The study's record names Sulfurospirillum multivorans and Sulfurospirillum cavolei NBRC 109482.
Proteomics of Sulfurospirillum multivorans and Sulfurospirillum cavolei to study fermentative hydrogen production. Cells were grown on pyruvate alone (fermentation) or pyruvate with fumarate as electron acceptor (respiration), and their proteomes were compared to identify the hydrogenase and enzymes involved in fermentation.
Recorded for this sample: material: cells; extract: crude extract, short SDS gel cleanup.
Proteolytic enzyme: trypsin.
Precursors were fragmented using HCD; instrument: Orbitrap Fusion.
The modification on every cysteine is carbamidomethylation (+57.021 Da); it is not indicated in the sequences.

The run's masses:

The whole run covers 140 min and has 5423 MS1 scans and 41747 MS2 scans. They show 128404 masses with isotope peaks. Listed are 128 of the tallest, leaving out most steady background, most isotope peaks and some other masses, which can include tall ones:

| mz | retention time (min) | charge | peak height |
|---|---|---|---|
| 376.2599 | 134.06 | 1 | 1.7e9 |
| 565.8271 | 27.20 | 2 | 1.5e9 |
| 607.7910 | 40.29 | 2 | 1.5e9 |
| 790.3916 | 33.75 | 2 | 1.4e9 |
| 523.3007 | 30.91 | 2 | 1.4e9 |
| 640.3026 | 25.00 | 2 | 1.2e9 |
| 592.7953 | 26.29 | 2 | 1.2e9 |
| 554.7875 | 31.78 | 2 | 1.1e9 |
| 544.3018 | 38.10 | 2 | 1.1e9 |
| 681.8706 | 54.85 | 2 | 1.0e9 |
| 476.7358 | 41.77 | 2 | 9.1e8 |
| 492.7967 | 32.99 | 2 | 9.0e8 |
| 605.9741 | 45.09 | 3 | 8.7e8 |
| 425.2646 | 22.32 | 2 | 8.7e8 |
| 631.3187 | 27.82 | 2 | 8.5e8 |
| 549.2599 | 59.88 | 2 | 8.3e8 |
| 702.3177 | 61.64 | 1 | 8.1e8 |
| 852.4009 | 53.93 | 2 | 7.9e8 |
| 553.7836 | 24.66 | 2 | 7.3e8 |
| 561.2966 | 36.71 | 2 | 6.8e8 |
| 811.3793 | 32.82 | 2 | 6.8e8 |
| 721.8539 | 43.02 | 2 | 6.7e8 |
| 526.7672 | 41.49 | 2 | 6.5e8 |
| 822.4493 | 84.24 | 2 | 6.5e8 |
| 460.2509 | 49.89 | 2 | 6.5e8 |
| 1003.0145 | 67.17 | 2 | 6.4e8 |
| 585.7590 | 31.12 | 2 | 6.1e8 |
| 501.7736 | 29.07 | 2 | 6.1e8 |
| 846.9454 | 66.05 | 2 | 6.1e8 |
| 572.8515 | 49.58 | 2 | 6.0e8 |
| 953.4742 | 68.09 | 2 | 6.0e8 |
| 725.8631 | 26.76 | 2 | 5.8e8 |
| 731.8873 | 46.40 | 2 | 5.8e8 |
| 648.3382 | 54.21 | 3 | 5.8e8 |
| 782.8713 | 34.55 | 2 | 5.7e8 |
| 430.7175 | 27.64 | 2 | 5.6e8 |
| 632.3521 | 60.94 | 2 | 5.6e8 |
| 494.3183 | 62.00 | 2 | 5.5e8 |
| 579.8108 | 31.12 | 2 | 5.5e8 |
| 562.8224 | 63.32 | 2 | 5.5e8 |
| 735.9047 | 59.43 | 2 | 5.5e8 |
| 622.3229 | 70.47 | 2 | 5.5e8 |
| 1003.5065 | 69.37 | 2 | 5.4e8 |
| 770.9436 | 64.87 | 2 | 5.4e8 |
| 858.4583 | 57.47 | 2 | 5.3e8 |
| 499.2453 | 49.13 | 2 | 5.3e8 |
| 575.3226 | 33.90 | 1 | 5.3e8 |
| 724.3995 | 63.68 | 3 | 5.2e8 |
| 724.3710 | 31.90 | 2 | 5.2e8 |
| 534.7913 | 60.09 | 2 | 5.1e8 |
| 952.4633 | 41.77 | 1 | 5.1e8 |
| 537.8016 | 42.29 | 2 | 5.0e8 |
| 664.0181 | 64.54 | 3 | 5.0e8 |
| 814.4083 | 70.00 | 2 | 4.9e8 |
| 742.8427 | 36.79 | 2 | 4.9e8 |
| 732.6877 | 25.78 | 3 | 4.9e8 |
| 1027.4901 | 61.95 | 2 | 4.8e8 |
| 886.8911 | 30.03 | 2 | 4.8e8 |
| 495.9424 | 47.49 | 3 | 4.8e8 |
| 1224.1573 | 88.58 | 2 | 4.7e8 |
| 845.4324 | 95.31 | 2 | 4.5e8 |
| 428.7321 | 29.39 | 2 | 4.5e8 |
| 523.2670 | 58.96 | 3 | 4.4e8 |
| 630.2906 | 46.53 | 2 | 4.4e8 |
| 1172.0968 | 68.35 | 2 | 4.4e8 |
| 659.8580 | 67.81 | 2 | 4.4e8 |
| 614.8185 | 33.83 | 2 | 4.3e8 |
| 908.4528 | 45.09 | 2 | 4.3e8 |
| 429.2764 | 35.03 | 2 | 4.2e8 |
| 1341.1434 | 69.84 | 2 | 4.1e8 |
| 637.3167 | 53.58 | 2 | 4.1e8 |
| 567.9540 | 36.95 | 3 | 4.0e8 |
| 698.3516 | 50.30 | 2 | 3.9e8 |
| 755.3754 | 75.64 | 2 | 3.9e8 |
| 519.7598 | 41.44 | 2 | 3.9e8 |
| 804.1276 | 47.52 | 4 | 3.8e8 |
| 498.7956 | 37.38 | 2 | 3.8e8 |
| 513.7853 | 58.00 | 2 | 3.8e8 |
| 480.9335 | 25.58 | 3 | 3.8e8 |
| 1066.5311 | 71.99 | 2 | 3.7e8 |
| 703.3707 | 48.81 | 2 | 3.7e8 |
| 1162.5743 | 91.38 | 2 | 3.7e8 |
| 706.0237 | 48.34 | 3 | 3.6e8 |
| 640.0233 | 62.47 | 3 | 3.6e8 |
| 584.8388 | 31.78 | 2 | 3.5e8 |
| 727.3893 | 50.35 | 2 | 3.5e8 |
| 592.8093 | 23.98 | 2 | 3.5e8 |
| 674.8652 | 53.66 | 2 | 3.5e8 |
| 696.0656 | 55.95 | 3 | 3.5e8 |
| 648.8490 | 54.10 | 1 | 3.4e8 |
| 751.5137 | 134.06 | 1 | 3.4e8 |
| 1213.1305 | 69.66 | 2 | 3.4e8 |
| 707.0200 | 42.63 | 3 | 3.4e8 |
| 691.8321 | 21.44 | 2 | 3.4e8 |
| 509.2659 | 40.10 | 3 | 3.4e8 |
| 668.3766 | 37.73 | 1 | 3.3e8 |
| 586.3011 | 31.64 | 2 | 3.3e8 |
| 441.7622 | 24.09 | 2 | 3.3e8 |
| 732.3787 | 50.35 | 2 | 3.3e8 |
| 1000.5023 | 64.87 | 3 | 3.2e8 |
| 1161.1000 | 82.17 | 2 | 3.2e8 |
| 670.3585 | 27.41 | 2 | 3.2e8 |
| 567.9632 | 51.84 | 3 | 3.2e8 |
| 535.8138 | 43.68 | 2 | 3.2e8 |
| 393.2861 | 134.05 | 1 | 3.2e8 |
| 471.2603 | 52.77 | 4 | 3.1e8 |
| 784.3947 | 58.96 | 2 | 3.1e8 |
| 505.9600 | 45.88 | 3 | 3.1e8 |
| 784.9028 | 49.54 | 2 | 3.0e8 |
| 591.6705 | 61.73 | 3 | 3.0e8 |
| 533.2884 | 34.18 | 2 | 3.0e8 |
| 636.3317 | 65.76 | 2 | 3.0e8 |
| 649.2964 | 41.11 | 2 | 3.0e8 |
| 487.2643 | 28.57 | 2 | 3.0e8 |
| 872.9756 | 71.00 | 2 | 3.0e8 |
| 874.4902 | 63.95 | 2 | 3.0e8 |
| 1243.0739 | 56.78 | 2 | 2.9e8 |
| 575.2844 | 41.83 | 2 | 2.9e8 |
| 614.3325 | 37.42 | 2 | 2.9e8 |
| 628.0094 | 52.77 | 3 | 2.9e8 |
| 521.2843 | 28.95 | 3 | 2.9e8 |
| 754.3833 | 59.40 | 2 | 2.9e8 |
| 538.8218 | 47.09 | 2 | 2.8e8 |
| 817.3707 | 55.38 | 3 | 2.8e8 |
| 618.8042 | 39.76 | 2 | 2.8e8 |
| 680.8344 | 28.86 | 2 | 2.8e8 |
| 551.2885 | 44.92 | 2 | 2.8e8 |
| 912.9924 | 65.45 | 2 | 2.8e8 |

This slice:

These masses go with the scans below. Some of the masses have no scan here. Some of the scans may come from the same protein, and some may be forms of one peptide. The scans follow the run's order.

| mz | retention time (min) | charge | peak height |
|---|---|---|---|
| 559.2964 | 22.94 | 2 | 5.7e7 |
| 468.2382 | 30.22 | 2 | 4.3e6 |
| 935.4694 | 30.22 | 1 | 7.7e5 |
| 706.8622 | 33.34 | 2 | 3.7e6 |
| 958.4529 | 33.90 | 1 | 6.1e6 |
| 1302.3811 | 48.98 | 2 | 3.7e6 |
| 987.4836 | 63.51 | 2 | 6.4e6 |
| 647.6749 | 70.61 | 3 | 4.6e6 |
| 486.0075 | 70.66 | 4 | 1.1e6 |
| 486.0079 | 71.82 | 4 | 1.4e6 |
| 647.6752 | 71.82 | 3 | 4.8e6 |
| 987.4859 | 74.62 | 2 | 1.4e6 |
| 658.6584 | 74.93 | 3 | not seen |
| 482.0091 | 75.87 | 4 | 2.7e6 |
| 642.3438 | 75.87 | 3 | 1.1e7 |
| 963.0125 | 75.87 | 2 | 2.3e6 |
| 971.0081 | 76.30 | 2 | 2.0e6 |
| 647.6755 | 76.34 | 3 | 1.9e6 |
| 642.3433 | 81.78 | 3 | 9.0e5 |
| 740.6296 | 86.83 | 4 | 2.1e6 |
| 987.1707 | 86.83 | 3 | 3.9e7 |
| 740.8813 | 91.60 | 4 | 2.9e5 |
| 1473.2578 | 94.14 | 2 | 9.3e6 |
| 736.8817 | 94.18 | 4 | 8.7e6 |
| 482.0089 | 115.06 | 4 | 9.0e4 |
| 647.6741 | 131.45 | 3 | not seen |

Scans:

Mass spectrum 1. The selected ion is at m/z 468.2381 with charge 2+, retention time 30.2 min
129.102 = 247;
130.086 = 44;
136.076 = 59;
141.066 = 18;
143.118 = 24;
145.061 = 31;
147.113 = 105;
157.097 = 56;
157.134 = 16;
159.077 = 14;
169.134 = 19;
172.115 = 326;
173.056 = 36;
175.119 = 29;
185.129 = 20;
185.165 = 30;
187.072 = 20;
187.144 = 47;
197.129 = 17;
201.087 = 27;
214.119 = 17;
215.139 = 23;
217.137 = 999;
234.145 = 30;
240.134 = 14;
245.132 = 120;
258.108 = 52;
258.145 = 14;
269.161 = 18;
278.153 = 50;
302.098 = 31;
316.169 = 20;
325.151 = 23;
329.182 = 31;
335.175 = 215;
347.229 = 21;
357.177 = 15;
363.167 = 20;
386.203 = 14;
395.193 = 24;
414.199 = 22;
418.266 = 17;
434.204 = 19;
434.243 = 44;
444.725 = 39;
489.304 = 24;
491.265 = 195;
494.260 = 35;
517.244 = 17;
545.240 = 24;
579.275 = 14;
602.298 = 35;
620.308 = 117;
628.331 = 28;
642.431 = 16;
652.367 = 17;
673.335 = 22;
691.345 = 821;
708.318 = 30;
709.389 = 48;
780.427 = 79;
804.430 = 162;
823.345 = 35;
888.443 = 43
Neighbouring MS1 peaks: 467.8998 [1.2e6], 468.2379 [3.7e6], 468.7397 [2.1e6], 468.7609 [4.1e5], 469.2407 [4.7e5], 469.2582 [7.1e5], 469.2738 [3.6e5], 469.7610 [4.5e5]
Fragment annotation: y1-H2O+ (129.102), y1-NH3+ (130.086), y1+ (147.113), int(GV) (157.097), int(IA-CO) (157.134), int(EG-CO) (159.077), int(IA) (185.129), int(EG) (187.072), int(AE) (201.087), int(GVG) (214.119), a2+ (217.137), b2+ (245.132), int(AEG) (258.108), y2+ (278.153), b3+ (316.169), y3+ (335.175), int(AEGV) (357.177), y4+ (434.243), y5+ (491.265), y6-H2O+ (602.298), y6+ (620.308), y7-H2O+ (673.335), y7+ (691.345), y8+ (804.430)
Interpretation: MIAEGVGMK, confident, 99%
Source protein: Aldehyde oxidoreductase (SMUL_2101, A0AA86AMD8)

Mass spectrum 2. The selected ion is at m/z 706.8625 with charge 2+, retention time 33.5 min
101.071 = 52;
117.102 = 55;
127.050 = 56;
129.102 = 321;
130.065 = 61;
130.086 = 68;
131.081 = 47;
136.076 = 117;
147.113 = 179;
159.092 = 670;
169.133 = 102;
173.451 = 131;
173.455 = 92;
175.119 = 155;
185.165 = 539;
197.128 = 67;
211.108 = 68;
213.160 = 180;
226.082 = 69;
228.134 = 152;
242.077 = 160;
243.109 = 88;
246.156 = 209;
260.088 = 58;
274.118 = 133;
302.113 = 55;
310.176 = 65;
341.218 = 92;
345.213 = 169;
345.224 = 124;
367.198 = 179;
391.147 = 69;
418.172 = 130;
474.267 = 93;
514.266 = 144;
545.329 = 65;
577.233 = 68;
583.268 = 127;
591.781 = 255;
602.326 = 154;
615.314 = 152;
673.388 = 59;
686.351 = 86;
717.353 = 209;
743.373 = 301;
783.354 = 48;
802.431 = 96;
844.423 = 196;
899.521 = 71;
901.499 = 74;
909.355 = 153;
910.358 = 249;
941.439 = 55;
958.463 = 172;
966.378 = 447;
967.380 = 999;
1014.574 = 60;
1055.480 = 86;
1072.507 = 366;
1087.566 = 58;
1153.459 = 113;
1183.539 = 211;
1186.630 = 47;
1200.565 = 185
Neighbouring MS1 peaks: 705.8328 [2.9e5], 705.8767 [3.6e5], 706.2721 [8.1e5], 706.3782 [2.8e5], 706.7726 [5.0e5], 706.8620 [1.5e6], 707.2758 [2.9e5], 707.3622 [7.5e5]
Fragment annotation: immonium Q (101.071), y1-H2O+ (129.102), y1-NH3+ (130.086), immonium Y (136.076), y1+ (147.113), a2+ (185.165), b2+ (213.160), y2+ (310.176), b3+ (341.218), y3+ (367.198), y4+ (514.266), y11-H2O++ (591.781), y5+ (615.314), y6+ (686.351), y7+ (743.373), y8+ (844.423), y9-NH3+ (941.439), y9+ (958.463), y10-NH3+ (1055.480), y10+ (1072.507), y11-NH3+ (1183.539), y11+ (1200.565)
Interpretation: IVQNNTGATFGYK, confident, 99%
Source protein: Aldehyde oxidoreductase (SMUL_2101, A0AA86AMD8)

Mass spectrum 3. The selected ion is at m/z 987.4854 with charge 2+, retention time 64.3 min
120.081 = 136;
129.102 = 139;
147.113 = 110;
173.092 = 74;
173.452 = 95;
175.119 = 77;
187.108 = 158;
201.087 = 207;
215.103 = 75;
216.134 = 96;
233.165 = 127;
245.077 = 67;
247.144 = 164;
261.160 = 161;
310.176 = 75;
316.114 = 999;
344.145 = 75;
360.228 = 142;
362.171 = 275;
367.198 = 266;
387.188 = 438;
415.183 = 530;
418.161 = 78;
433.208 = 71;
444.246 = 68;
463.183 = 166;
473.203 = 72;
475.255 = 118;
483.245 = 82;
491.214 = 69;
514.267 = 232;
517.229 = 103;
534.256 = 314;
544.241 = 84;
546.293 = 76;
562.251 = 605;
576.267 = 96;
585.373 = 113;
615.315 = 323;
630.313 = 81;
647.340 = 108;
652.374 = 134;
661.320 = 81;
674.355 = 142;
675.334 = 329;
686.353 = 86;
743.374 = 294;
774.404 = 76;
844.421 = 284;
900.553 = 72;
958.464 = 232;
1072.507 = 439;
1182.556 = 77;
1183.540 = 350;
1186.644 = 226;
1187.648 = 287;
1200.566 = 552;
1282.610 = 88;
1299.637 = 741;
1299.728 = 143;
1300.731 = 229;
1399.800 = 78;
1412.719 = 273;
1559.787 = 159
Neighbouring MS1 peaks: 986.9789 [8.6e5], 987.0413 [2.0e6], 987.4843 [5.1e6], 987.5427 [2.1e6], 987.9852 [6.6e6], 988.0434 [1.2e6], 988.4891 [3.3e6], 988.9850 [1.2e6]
Compared with scan 2, the neutral mass is about 561.25 Da heavier. Shared peaks include that scan's y4+, y5+, y6+, y7+, y8+, y9+, y10+ and y11+. Moved by the same mass: scan 2's b2+ to 774.404 (b7+ here).
Fragment annotation: immonium F (120.081), y1-H2O+ (129.102), y1+ (147.113), a2+ (173.092), int(DV-CO) (187.108), b2+ (201.087), int(DV) (215.103), int(FI-CO) (233.165), int(ED) (245.077), int(VF) (247.144), int(FI) (261.160), y2+ (310.176), b3+ (316.114), int(EDV) (344.145), int(VFI) (360.228), int(DVF) (362.171), y3+ (367.198), a4+ (387.188), b4+ (415.183), int(DVFI) (475.255), int(EDVF) (491.214), y4+ (514.267), a5+ (534.256), b5-H2O+ (544.241), b5+ (562.251), y5+ (615.315), a6+ (647.340), b6+ (675.334), y6+ (686.353), y7+ (743.374), b7+ (774.404), y8+ (844.421), y9+ (958.464), y10+ (1072.507), y11-H2O+ (1182.556), y11-NH3+ (1183.540), y11+ (1200.566), y12-NH3+ (1282.610), y12+ (1299.637), y13+ (1412.719), y14+ (1559.787)
Interpretation: AEDVFIVQNNTGATFGYK, confident, 99%
Source protein: Aldehyde oxidoreductase (SMUL_2101, A0AA86AMD8)

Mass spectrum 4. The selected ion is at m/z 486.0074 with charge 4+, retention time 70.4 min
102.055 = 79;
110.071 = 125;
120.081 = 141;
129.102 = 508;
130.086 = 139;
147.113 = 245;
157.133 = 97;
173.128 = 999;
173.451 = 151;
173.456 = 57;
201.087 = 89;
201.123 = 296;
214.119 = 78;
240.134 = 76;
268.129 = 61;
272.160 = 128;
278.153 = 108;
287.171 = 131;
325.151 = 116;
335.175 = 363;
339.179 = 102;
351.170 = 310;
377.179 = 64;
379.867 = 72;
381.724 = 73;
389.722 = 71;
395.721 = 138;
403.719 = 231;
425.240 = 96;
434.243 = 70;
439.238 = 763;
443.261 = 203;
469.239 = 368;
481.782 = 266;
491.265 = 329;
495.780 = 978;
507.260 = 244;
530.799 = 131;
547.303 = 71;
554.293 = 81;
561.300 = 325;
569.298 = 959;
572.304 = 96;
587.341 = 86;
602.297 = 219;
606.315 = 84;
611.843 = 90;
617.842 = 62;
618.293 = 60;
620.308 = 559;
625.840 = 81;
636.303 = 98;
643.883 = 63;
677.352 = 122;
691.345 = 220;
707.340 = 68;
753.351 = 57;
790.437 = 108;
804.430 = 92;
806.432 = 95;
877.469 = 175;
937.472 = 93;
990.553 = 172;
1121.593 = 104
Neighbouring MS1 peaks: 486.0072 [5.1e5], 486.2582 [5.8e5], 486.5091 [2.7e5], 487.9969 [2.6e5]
Relative to scan 1, the neutral mass is about 1005.54 Da heavier. The peaks in common include that scan's y1+, y2+, y3+, y4+, y5+, y6+, y7+ and y8+.
Fragment annotation: immonium E (102.055), immonium H (110.071), immonium F (120.081), y1-H2O+ (129.102), y1-NH3+ (130.086), y1+ (147.113), a2+ (173.128), int(AE) (201.087), b2+ (201.123), int(GVG) (214.119), b3+ (272.160), y2+ (278.153), y3+ (335.175), b10+++ (379.867), b7++ (403.719), y4+ (434.243), b8++ (439.238), y5+ (491.265), b9++ (495.780), b10++ (569.298), y6-H2O+ (602.297), y6+ (620.308), b11++ (625.840), y7+ (691.345), y8+ (804.430), b7+ (806.432), b8+ (877.469), b9+ (990.553)
Interpretation: SIALHFHALM(+15.99)IAEGVGMK, confident, 99%
Source protein: Aldehyde oxidoreductase (SMUL_2101, A0AA86AMD8)

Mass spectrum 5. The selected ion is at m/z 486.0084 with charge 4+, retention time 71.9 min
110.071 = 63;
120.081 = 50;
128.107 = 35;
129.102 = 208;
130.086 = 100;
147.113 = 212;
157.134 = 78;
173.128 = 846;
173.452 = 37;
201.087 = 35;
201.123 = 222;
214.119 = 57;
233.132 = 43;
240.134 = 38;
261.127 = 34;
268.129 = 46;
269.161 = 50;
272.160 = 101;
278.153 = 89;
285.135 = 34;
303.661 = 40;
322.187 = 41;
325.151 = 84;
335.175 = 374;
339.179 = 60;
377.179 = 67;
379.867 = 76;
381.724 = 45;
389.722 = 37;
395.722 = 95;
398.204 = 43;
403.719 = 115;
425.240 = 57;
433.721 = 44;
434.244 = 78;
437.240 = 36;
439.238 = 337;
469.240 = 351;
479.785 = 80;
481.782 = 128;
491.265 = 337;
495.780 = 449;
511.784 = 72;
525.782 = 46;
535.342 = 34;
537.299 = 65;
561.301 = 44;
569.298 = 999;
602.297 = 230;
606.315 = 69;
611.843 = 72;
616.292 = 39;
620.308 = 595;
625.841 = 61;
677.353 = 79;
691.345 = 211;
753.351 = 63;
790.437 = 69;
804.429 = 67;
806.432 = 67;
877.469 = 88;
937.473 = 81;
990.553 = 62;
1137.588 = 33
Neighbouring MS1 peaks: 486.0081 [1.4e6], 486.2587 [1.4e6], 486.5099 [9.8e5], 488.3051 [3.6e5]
The same precursor as scan 4. Recurring here: that scan's y1+, y2+, y3+, y4+, y5+, y6+, y7+ and y8+.
Fragment annotation: immonium H (110.071), immonium F (120.081), y1-H2O+ (129.102), y1-NH3+ (130.086), y1+ (147.113), a2+ (173.128), int(AE) (201.087), b2+ (201.123), int(GVG) (214.119), y2-NH3+ (261.127), b3+ (272.160), y2+ (278.153), int(HF) (285.135), int(ALH) (322.187), y3+ (335.175), b10+++ (379.867), b7++ (403.719), y4+ (434.244), b8++ (439.238), y5+ (491.265), b9++ (495.780), b10++ (569.298), y6-H2O+ (602.297), y6+ (620.308), b11++ (625.841), y7+ (691.345), y8+ (804.429), b7+ (806.432), b8+ (877.469), b9+ (990.553), b10+ (1137.588)
Interpretation: SIALHFHALM(+15.99)IAEGVGMK, confident, 99%
Source protein: Aldehyde oxidoreductase (SMUL_2101, A0AA86AMD8)

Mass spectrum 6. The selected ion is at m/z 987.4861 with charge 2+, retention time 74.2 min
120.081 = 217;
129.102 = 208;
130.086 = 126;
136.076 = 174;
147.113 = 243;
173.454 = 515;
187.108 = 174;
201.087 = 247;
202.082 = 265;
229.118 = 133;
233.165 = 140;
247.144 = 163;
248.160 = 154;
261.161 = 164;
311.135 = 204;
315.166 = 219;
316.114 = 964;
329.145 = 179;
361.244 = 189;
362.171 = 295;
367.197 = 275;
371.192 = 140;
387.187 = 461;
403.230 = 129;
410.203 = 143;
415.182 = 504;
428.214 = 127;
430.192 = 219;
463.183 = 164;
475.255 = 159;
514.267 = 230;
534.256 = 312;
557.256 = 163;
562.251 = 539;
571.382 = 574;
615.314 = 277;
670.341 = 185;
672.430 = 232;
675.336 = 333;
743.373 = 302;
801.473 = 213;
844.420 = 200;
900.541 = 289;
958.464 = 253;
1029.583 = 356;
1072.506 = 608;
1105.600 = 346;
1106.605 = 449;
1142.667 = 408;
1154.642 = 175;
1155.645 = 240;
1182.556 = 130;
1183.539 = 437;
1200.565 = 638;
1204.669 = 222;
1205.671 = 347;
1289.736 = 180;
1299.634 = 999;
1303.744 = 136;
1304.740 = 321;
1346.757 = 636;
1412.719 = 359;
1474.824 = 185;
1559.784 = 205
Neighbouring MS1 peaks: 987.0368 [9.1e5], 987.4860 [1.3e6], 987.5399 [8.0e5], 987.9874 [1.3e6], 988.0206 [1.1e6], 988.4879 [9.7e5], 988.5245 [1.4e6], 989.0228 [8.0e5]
The same precursor as scan 3, but 10 min later. The peaks in common include scan 3's y7+, y8+, y9+, y10+, y11+, y12+, y13+ and y14+.
Fragment annotation: immonium F (120.081), y1-H2O+ (129.102), y1-NH3+ (130.086), immonium Y (136.076), y1+ (147.113), b2+ (201.087), int(FI-CO) (233.165), int(VF) (247.144), int(FI) (261.161), b3+ (316.114), int(DVF) (362.171), y3+ (367.197), a4+ (387.187), b4+ (415.182), int(DVFI) (475.255), y4+ (514.267), a5+ (534.256), b5+ (562.251), y5+ (615.314), b6+ (675.336), y7+ (743.373), y8+ (844.420), y9+ (958.464), y10+ (1072.506), y11-H2O+ (1182.556), y11-NH3+ (1183.539), y11+ (1200.565), y12+ (1299.634), y13+ (1412.719), y14+ (1559.784)
Interpretation: AEDVFIVQNNTGATFGYK, confident, 99%
Source protein: Aldehyde oxidoreductase (SMUL_2101, A0AA86AMD8)

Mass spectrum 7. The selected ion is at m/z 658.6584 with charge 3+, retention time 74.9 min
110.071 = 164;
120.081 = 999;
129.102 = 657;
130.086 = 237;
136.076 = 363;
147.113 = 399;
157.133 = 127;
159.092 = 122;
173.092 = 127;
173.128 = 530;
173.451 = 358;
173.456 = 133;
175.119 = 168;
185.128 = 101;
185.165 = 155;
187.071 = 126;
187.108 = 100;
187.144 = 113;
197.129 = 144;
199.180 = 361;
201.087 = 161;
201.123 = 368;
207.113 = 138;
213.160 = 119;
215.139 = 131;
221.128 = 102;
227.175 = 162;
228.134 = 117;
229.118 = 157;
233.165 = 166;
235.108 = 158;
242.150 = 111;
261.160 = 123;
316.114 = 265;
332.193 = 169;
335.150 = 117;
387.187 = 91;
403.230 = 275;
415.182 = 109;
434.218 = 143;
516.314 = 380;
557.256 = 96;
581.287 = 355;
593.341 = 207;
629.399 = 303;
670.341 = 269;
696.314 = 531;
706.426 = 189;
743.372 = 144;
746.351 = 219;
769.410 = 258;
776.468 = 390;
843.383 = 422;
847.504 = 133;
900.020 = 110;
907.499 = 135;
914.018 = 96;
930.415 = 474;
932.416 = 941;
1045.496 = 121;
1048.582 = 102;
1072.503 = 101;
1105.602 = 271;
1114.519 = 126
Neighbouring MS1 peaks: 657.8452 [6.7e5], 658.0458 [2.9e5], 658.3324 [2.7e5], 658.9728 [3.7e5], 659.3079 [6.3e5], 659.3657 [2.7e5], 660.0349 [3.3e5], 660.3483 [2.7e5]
Same neutral mass as scan 3, at another charge, but 11 min later. Recurring here: that scan's b2+, b3+, b4+, y1+, y7+ and y10+.
Fragment annotation: immonium F (120.081), y1-H2O+ (129.102), y1-NH3+ (130.086), immonium Y (136.076), y1+ (147.113), a2+ (173.092), b2+ (201.087), b3+ (316.114), a4+ (387.187), b4+ (415.182), y7+ (743.372), y10+ (1072.503)
Interpretation: AEDVFIVQNNTGATFGYK, probable, 90%
Source protein: Aldehyde oxidoreductase (SMUL_2101, A0AA86AMD8)

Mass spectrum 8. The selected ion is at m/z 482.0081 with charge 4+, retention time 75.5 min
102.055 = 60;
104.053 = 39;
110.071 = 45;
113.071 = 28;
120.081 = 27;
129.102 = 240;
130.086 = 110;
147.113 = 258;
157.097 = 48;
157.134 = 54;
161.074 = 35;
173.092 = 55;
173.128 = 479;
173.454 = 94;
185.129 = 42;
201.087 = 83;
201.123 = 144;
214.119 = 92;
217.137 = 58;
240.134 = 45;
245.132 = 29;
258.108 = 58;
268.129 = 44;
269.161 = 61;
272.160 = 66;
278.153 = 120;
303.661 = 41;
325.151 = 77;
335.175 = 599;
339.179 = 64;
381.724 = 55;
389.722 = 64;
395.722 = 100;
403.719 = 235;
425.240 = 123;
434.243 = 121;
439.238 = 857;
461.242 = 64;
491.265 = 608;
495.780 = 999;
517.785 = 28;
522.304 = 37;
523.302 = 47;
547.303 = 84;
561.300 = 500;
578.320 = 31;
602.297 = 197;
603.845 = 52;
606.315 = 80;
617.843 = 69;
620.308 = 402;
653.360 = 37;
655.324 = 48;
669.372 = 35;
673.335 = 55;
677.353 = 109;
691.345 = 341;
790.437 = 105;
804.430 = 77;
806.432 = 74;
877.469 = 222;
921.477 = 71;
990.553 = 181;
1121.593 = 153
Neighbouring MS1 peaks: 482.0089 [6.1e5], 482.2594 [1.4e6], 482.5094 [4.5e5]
Against scan 4, the neutral mass is about 16.00 Da lighter. The peaks in common include scan 4's y1+, y2+, y3+, y4+, y5+, y6+, y7+ and y8+. Moved by the same mass, divided by the ion's charge: scan 4's b10++ to 561.300, b11++ to 617.843.
Fragment annotation: immonium E (102.055), immonium M (104.053), immonium H (110.071), immonium F (120.081), y1-H2O+ (129.102), y1-NH3+ (130.086), y1+ (147.113), int(GV) (157.097), int(IA-CO) (157.134), int(AE-CO) (173.092), a2+ (173.128), int(IA) (185.129), int(AE) (201.087), b2+ (201.123), int(GVG) (214.119), int(LM-CO) (217.137), int(LM) (245.132), int(AEG) (258.108), b3+ (272.160), y2+ (278.153), y3+ (335.175), b7++ (403.719), y4+ (434.243), b8++ (439.238), y5+ (491.265), b9++ (495.780), b5+ (522.304), b10++ (561.300), y6-H2O+ (602.297), b11++ (617.843), y6+ (620.308), b12++ (653.360), b6+ (669.372), y7-H2O+ (673.335), y7+ (691.345), y8+ (804.430), b7+ (806.432), b8+ (877.469), b9+ (990.553), b10+ (1121.593)
Interpretation: SIALHFHALMIAEGVGMK, confident, 99%
Source protein: Aldehyde oxidoreductase (SMUL_2101, A0AA86AMD8)

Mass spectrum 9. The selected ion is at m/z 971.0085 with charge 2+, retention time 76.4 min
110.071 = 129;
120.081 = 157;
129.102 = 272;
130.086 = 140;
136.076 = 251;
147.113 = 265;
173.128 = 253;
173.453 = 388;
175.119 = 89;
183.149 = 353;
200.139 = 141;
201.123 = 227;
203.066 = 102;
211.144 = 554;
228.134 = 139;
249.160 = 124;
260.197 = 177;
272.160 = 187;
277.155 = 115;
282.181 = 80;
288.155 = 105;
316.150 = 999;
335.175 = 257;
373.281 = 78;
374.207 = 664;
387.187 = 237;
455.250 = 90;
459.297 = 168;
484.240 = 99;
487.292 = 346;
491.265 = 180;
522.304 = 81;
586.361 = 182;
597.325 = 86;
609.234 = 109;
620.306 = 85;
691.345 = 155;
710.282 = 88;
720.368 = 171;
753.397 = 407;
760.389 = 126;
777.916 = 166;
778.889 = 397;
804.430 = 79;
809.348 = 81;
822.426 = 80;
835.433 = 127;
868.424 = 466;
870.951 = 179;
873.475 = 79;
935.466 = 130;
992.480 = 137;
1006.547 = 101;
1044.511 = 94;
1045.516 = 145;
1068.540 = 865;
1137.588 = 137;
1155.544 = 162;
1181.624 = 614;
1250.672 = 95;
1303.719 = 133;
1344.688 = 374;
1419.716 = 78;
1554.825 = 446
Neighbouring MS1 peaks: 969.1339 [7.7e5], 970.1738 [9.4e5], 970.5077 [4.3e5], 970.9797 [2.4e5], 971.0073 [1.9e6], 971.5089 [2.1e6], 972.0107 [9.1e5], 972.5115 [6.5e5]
The same neutral mass as scan 4, at another charge, but 6 min later. A modification may sit on another residue here, which would move the fragments between the two sites. Shared peaks include scan 4's b2+, b3+, y1+, y3+, y5+, y6+, y7+ and y8+.
Fragment annotation: immonium H (110.071), immonium F (120.081), y1-H2O+ (129.102), y1-NH3+ (130.086), y1+ (147.113), a2+ (173.128), b2+ (201.123), b3+ (272.160), y3+ (335.175), y5+ (491.265), b5+ (522.304), y6+ (620.306), y7+ (691.345), y14++ (778.889), y8+ (804.430), b7+ (822.426), y15++ (835.433), y16++ (870.951), y9+ (935.466), b9+ (1006.547), b10+ (1137.588), b11+ (1250.672), y13+ (1419.716)
Interpretation: SIALHFH(+15.99)ALMIAEGVGMK, probable, 95%
Source protein: Aldehyde oxidoreductase (SMUL_2101, A0AA86AMD8)

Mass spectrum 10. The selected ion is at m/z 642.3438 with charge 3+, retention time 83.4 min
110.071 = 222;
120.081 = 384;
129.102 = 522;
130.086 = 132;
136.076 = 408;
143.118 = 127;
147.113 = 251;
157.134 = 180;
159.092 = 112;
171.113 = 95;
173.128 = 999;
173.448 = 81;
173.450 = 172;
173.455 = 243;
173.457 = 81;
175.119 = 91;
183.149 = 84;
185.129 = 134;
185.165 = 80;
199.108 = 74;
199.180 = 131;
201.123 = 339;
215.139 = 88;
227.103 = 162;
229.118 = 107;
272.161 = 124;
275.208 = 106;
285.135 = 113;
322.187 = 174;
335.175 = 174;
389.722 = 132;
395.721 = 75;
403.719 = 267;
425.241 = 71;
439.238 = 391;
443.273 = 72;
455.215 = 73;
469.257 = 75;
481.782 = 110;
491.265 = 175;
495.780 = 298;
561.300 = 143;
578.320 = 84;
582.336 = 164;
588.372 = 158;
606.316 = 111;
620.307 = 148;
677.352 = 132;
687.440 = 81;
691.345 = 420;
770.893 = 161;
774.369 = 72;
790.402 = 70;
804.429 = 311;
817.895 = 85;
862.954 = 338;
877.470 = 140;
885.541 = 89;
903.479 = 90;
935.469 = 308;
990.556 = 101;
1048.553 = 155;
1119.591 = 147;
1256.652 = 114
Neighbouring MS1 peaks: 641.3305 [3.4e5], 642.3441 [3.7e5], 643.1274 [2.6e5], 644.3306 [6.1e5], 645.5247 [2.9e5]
Same neutral mass as scan 8, at another charge, but 8 min later. Recurring here: that scan's b9++, b10++, y1+, y3+, y5+, y6+, y7+ and y8+.
Fragment annotation: immonium H (110.071), immonium F (120.081), y1-H2O+ (129.102), y1-NH3+ (130.086), y1+ (147.113), int(IA-CO) (157.134), a2+ (173.128), int(IA) (185.129), b2+ (201.123), b3+ (272.161), int(HF) (285.135), int(ALH) (322.187), y3+ (335.175), b7++ (403.719), b8++ (439.238), int(ALHF) (469.257), y5+ (491.265), b9++ (495.780), b10++ (561.300), y6+ (620.307), y7+ (691.345), y14++ (770.893), y8+ (804.429), y16++ (862.954), b8+ (877.470), y9+ (935.469), b9+ (990.556), y10+ (1048.553), y11+ (1119.591), y12+ (1256.652)
Interpretation: SIALHFHALMIAEGVGMK, confident, 99%
Source protein: Aldehyde oxidoreductase (SMUL_2101, A0AA86AMD8)

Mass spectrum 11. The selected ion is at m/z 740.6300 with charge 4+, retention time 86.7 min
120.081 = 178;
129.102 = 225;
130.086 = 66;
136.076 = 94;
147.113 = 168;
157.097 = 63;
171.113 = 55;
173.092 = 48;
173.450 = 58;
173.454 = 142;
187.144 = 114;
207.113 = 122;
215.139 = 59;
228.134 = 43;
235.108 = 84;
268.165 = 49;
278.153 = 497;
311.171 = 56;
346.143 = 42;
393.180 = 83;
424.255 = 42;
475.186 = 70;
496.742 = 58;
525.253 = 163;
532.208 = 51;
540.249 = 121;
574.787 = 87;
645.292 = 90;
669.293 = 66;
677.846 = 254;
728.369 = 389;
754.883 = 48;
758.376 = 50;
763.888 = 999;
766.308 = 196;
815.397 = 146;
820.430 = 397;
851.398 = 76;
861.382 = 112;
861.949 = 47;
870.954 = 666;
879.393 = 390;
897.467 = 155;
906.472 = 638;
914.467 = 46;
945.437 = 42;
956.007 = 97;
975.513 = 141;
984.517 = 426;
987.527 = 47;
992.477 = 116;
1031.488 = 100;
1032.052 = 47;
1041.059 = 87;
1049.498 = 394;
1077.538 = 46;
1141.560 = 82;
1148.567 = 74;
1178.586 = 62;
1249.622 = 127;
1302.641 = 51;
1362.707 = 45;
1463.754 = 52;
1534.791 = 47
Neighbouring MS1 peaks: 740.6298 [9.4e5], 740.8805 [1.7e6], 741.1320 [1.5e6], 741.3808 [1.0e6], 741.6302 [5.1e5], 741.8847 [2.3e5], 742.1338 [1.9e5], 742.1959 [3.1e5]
Fragment annotation: immonium F (120.081), y1-H2O+ (129.102), y1-NH3+ (130.086), immonium Y (136.076), y1+ (147.113), int(GV) (157.097), int(GL) (171.113), int(AT) (173.092), int(TL-CO) (187.144), a2+ (207.113), int(TL) (215.139), int(GVA) (228.134), b2+ (235.108), y2+ (278.153), int(PTM(+15.99)) (346.143), y3+ (393.180), int(PTM(+15.99)E) (475.186), int(PTM(+15.99)EG) (532.208), y4+ (540.249), b6-CH4SO+ (645.292), y5+ (669.293), y11++ (677.846), y12++ (728.369), y13-H2O++ (754.883), y13++ (763.888), b7+ (766.308), b8-CH4SO+ (815.397), y14++ (820.430), a8+ (851.398), b8-H2O+ (861.382), y15-H2O++ (861.949), y15++ (870.954), b8+ (879.393), y16-H2O++ (897.467), y16++ (906.472), y7+ (945.437), y17++ (956.007), y18-H2O++ (975.513), y18++ (984.517), b9+ (992.477), b10-H2O+ (1031.488), y19-H2O++ (1032.052), y19++ (1041.059), b10+ (1049.498), y9+ (1141.560), b11+ (1148.567), b13-H2O+ (1302.641)
Interpretation: FSPTM(+15.99)EGLLGVATLATGRPVYLEFDMK, confident, 99%
Source protein: Aldehyde oxidoreductase (SMUL_2101, A0AA86AMD8)

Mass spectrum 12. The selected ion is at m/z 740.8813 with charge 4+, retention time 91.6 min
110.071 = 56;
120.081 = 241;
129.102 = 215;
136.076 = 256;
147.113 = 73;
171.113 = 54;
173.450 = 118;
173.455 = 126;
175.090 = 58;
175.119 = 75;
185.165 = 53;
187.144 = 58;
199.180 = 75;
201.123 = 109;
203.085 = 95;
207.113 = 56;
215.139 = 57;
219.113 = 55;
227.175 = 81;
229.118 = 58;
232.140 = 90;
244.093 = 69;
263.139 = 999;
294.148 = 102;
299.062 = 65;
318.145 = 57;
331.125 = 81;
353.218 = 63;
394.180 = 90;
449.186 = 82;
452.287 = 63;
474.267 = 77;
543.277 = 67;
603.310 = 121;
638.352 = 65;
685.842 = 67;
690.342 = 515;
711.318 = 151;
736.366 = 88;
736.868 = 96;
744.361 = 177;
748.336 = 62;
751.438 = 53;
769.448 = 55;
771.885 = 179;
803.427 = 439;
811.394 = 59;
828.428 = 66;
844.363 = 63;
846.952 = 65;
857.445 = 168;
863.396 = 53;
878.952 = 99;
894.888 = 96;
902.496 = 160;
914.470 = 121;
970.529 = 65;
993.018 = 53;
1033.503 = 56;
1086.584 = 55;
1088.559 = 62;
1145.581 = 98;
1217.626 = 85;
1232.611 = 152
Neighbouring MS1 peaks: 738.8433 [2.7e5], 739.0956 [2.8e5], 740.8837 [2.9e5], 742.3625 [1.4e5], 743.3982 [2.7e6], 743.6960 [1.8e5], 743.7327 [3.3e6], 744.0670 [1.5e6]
Fragment annotation: immonium F (120.081), y1-H2O+ (129.102), immonium Y (136.076), y1+ (147.113), a2+ (207.113), y2+ (294.148), y11++ (685.842), y12++ (736.366), y12++ isotope (736.868), y13++ (771.885), y14++ (828.428), y15-CH4SO++ (846.952), b8+ (863.396), y15++ (878.952), y16++ (914.470), b10+ (1033.503)
Interpretation: FSPTMEGLLGVATLATGRPVYLEFDM(+15.99)K at M+1, probable, 90%
Source protein: Aldehyde oxidoreductase (SMUL_2101, A0AA86AMD8)

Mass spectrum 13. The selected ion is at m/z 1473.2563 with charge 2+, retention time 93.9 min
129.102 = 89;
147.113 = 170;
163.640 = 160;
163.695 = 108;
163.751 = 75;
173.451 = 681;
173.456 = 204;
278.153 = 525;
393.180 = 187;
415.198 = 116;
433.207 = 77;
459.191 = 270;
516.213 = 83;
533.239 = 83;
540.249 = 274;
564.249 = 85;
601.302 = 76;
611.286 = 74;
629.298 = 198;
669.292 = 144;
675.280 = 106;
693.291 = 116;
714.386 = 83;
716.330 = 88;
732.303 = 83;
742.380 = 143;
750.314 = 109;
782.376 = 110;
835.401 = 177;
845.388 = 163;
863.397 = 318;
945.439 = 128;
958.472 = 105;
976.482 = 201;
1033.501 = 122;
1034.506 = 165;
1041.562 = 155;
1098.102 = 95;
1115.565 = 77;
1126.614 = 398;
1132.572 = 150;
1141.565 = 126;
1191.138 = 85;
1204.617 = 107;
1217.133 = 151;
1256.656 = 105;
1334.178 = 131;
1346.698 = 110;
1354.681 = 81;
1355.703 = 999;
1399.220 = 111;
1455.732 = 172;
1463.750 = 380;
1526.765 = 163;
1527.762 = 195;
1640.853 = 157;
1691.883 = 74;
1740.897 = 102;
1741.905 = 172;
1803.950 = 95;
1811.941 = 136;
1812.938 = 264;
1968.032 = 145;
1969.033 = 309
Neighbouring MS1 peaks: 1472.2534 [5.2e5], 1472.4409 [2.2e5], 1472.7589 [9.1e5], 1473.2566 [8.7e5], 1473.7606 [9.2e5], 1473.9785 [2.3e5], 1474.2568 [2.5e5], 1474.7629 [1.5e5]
Fragment annotation: y1-H2O+ (129.102), y1+ (147.113), y2+ (278.153), y3+ (393.180), b4-H2O+ (415.198), b4+ (433.207), int(PTME) (459.191), int(PTMEG) (516.213), y4+ (540.249), b5+ (564.249), int(PTMEGL) (629.298), y5+ (669.292), b6-H2O+ (675.280), b6+ (693.291), b7-H2O+ (732.303), b7+ (750.314), y6+ (782.376), a8+ (835.401), b8-H2O+ (845.388), b8+ (863.397), y7+ (945.439), b9-H2O+ (958.472), b9+ (976.482), b10+ (1033.501), b10+ isotope (1034.506), b11+ (1132.572), y9+ (1141.565), y25-NH3++ (1346.698), y11+ (1354.681), y12+ (1455.732), precursor-NH3++ (1463.750), y13+ (1526.765), y13+ isotope (1527.762), y15+ (1740.897), y15+ isotope (1741.905), y16+ (1811.941), y16+ isotope (1812.938), y18+ (1968.032), y18+ isotope (1969.033)
Interpretation: FSPTMEGLLGVATLATGRPVYLEFDMK at M+2, confident, 99%
Source protein: Aldehyde oxidoreductase (SMUL_2101, A0AA86AMD8)

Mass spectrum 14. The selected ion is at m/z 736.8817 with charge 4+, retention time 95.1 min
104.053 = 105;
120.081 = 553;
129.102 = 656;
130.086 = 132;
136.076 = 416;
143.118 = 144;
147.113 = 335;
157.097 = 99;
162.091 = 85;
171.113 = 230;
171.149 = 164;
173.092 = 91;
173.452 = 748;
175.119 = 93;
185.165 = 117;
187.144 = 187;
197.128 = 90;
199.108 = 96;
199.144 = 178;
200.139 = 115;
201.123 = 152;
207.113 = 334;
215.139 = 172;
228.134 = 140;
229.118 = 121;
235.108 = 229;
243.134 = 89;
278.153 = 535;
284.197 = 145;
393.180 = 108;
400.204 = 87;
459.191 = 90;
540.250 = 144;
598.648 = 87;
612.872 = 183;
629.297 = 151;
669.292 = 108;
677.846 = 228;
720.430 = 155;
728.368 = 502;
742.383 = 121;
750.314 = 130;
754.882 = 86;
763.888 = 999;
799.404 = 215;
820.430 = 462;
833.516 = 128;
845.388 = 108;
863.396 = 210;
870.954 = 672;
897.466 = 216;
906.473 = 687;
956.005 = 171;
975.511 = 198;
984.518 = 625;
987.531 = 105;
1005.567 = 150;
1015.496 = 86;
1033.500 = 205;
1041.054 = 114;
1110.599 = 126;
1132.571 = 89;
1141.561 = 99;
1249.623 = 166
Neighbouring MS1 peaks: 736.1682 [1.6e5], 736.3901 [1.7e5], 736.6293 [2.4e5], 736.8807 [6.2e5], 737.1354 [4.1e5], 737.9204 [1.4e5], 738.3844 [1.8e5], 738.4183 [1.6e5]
Fragment annotation: immonium M (104.053), immonium F (120.081), y1-H2O+ (129.102), y1-NH3+ (130.086), immonium Y (136.076), int(GL-CO) (143.118), y1+ (147.113), int(GV) (157.097), int(GL) (171.113), int(AT) (173.092), int(TL-CO) (187.144), int(PV) (197.128), int(PT) (199.108), a2+ (207.113), int(TL) (215.139), int(GVA) (228.134), b2+ (235.108), int(LE) (243.134), y2+ (278.153), int(GLL) (284.197), y3+ (393.180), int(PTME) (459.191), y4+ (540.250), int(PTMEGL) (629.297), y5+ (669.292), y11++ (677.846), y12++ (728.368), b7+ (750.314), y13-H2O++ (754.882), y13++ (763.888), y14++ (820.430), b8-H2O+ (845.388), b8+ (863.396), y15++ (870.954), y16-H2O++ (897.466), y16++ (906.473), y17++ (956.005), y18-H2O++ (975.511), y18++ (984.518), b10-H2O+ (1015.496), b10+ (1033.500), y19++ (1041.054), b11+ (1132.571), y9+ (1141.561)
Interpretation: FSPTMEGLLGVATLATGRPVYLEFDMK at M+1, confident, 99%
Source protein: Aldehyde oxidoreductase (SMUL_2101, A0AA86AMD8)

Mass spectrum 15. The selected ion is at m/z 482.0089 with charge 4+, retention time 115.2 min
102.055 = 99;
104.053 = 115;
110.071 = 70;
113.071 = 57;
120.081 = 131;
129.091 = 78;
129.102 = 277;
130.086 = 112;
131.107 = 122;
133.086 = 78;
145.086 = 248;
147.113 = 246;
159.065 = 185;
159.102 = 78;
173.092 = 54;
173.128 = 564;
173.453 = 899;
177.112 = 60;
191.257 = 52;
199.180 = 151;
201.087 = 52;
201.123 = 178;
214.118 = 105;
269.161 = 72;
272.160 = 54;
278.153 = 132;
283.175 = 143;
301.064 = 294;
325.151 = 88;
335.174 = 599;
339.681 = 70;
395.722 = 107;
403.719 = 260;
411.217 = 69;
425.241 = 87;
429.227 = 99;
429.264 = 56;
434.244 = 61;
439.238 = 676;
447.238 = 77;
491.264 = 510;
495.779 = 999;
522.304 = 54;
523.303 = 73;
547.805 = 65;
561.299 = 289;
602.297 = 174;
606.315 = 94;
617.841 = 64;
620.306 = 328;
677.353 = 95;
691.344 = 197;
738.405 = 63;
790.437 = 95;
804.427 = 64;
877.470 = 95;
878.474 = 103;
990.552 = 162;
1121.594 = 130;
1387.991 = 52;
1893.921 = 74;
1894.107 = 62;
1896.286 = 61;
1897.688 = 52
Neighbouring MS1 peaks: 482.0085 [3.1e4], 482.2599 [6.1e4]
Same neutral mass as scan 10, at another charge, but 32 min later. The peaks in common include scan 10's b9++, b10++, y1+, y3+, y5+, y6+, y7+ and y8+.
Fragment annotation: immonium E (102.055), immonium M (104.053), immonium H (110.071), immonium F (120.081), y1-H2O+ (129.102), y1-NH3+ (130.086), y1+ (147.113), int(AE-CO) (173.092), a2+ (173.128), int(AE) (201.087), b2+ (201.123), int(GVG) (214.118), b3+ (272.160), y2+ (278.153), y3+ (335.174), b7++ (403.719), y4+ (434.244), b8++ (439.238), y5+ (491.264), b9++ (495.779), b5+ (522.304), b10++ (561.299), y6-H2O+ (602.297), b11++ (617.841), y6+ (620.306), y7+ (691.344), y8+ (804.427), b8+ (877.470), b8+ isotope (878.474), b9+ (990.552), b10+ (1121.594)
Interpretation: SIALHFHALMIAEGVGMK, confident, 99%
Source protein: Aldehyde oxidoreductase (SMUL_2101, A0AA86AMD8)

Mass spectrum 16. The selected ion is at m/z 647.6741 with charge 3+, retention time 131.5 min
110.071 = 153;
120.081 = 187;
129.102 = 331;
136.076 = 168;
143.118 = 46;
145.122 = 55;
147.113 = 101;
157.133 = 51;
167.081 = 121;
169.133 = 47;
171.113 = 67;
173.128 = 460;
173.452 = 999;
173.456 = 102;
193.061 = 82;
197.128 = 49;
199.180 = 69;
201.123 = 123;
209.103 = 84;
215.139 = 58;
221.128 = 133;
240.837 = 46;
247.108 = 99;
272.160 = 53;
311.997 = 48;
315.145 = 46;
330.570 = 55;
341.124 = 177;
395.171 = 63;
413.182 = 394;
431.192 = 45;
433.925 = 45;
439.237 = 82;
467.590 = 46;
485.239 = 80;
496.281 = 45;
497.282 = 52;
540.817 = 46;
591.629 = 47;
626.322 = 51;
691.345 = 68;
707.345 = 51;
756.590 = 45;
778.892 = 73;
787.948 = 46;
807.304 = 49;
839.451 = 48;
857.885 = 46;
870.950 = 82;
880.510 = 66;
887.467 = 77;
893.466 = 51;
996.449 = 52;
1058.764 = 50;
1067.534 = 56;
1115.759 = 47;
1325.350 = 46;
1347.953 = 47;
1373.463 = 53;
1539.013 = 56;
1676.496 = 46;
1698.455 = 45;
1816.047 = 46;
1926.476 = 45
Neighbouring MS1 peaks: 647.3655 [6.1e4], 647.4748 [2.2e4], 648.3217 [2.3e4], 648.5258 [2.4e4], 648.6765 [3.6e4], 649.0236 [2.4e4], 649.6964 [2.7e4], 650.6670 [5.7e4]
The same neutral mass as scan 4, in a different charge state, but 61 min later. Shared peaks include scan 4's b2+, b3+, b8++, y1+ and y7+.
Fragment annotation: immonium H (110.071), immonium F (120.081), y1-H2O+ (129.102), y1+ (147.113), a2+ (173.128), b2+ (201.123), b3+ (272.160), b8++ (439.237), y7+ (691.345), y14++ (778.892), y16++ (870.950), y9-CH4SO+ (887.467)
Interpretation: SIALHFHALM(+15.99)IAEGVGMK, likely, 65%; else SIALHFHALMIAEGVGM(+15.99)K, unlikely, 25%
Positional isomers that this scan does not fully resolve.
Source protein: Aldehyde oxidoreductase (SMUL_2101, A0AA86AMD8)

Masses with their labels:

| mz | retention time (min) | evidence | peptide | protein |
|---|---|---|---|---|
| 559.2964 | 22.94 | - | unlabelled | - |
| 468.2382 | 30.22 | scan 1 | MIAEGVGMK | Aldehyde oxidoreductase (A0AA86AMD8) |
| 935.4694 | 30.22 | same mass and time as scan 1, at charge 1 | MIAEGVGMK | Aldehyde oxidoreductase (A0AA86AMD8) |
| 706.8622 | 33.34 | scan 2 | IVQNNTGATFGYK | Aldehyde oxidoreductase (A0AA86AMD8) |
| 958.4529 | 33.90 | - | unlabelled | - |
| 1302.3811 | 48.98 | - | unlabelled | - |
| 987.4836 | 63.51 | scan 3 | AEDVFIVQNNTGATFGYK | Aldehyde oxidoreductase (A0AA86AMD8) |
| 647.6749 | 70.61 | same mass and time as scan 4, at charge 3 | SIALHFHALM(+15.99)IAEGVGMK | Aldehyde oxidoreductase (A0AA86AMD8) |
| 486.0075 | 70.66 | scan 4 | SIALHFHALM(+15.99)IAEGVGMK | Aldehyde oxidoreductase (A0AA86AMD8) |
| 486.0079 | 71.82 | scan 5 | SIALHFHALM(+15.99)IAEGVGMK | Aldehyde oxidoreductase (A0AA86AMD8) |
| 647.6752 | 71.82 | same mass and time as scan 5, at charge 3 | SIALHFHALM(+15.99)IAEGVGMK | Aldehyde oxidoreductase (A0AA86AMD8) |
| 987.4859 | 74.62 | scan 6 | AEDVFIVQNNTGATFGYK | Aldehyde oxidoreductase (A0AA86AMD8) |
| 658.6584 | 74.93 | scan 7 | AEDVFIVQNNTGATFGYK | Aldehyde oxidoreductase (A0AA86AMD8) |
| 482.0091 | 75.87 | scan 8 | SIALHFHALMIAEGVGMK | Aldehyde oxidoreductase (A0AA86AMD8) |
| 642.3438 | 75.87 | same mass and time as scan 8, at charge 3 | SIALHFHALMIAEGVGMK | Aldehyde oxidoreductase (A0AA86AMD8) |
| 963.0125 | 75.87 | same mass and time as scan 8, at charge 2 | SIALHFHALMIAEGVGMK | Aldehyde oxidoreductase (A0AA86AMD8) |
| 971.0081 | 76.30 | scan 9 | SIALHFH(+15.99)ALMIAEGVGMK | Aldehyde oxidoreductase (A0AA86AMD8) |
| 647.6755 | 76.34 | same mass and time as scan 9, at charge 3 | SIALHFH(+15.99)ALMIAEGVGMK | Aldehyde oxidoreductase (A0AA86AMD8) |
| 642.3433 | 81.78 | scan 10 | SIALHFHALMIAEGVGMK | Aldehyde oxidoreductase (A0AA86AMD8) |
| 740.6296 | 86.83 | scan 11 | FSPTM(+15.99)EGLLGVATLATGRPVYLEFDMK | Aldehyde oxidoreductase (A0AA86AMD8) |
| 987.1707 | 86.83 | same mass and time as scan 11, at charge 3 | FSPTM(+15.99)EGLLGVATLATGRPVYLEFDMK | Aldehyde oxidoreductase (A0AA86AMD8) |
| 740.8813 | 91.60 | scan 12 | FSPTMEGLLGVATLATGRPVYLEFDM(+15.99)K at M+1 | Aldehyde oxidoreductase (A0AA86AMD8) |
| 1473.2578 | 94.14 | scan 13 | FSPTMEGLLGVATLATGRPVYLEFDMK at M+2 | Aldehyde oxidoreductase (A0AA86AMD8) |
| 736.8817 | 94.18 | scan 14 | FSPTMEGLLGVATLATGRPVYLEFDMK at M+1 | Aldehyde oxidoreductase (A0AA86AMD8) |
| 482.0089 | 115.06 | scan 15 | SIALHFHALMIAEGVGMK | Aldehyde oxidoreductase (A0AA86AMD8) |
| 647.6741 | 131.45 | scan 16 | SIALHFHALM(+15.99)IAEGVGMK (site uncertain) | Aldehyde oxidoreductase (A0AA86AMD8) |

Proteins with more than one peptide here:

- Scans 1, 2, 3, 4, 5, 6, 7, 8, 9, 10, 11, 12, 13, 14, 15 and 16: 5 peptides of Aldehyde oxidoreductase (SMUL_2101, A0AA86AMD8). These scans cover residues 388-450 of its 906 residues.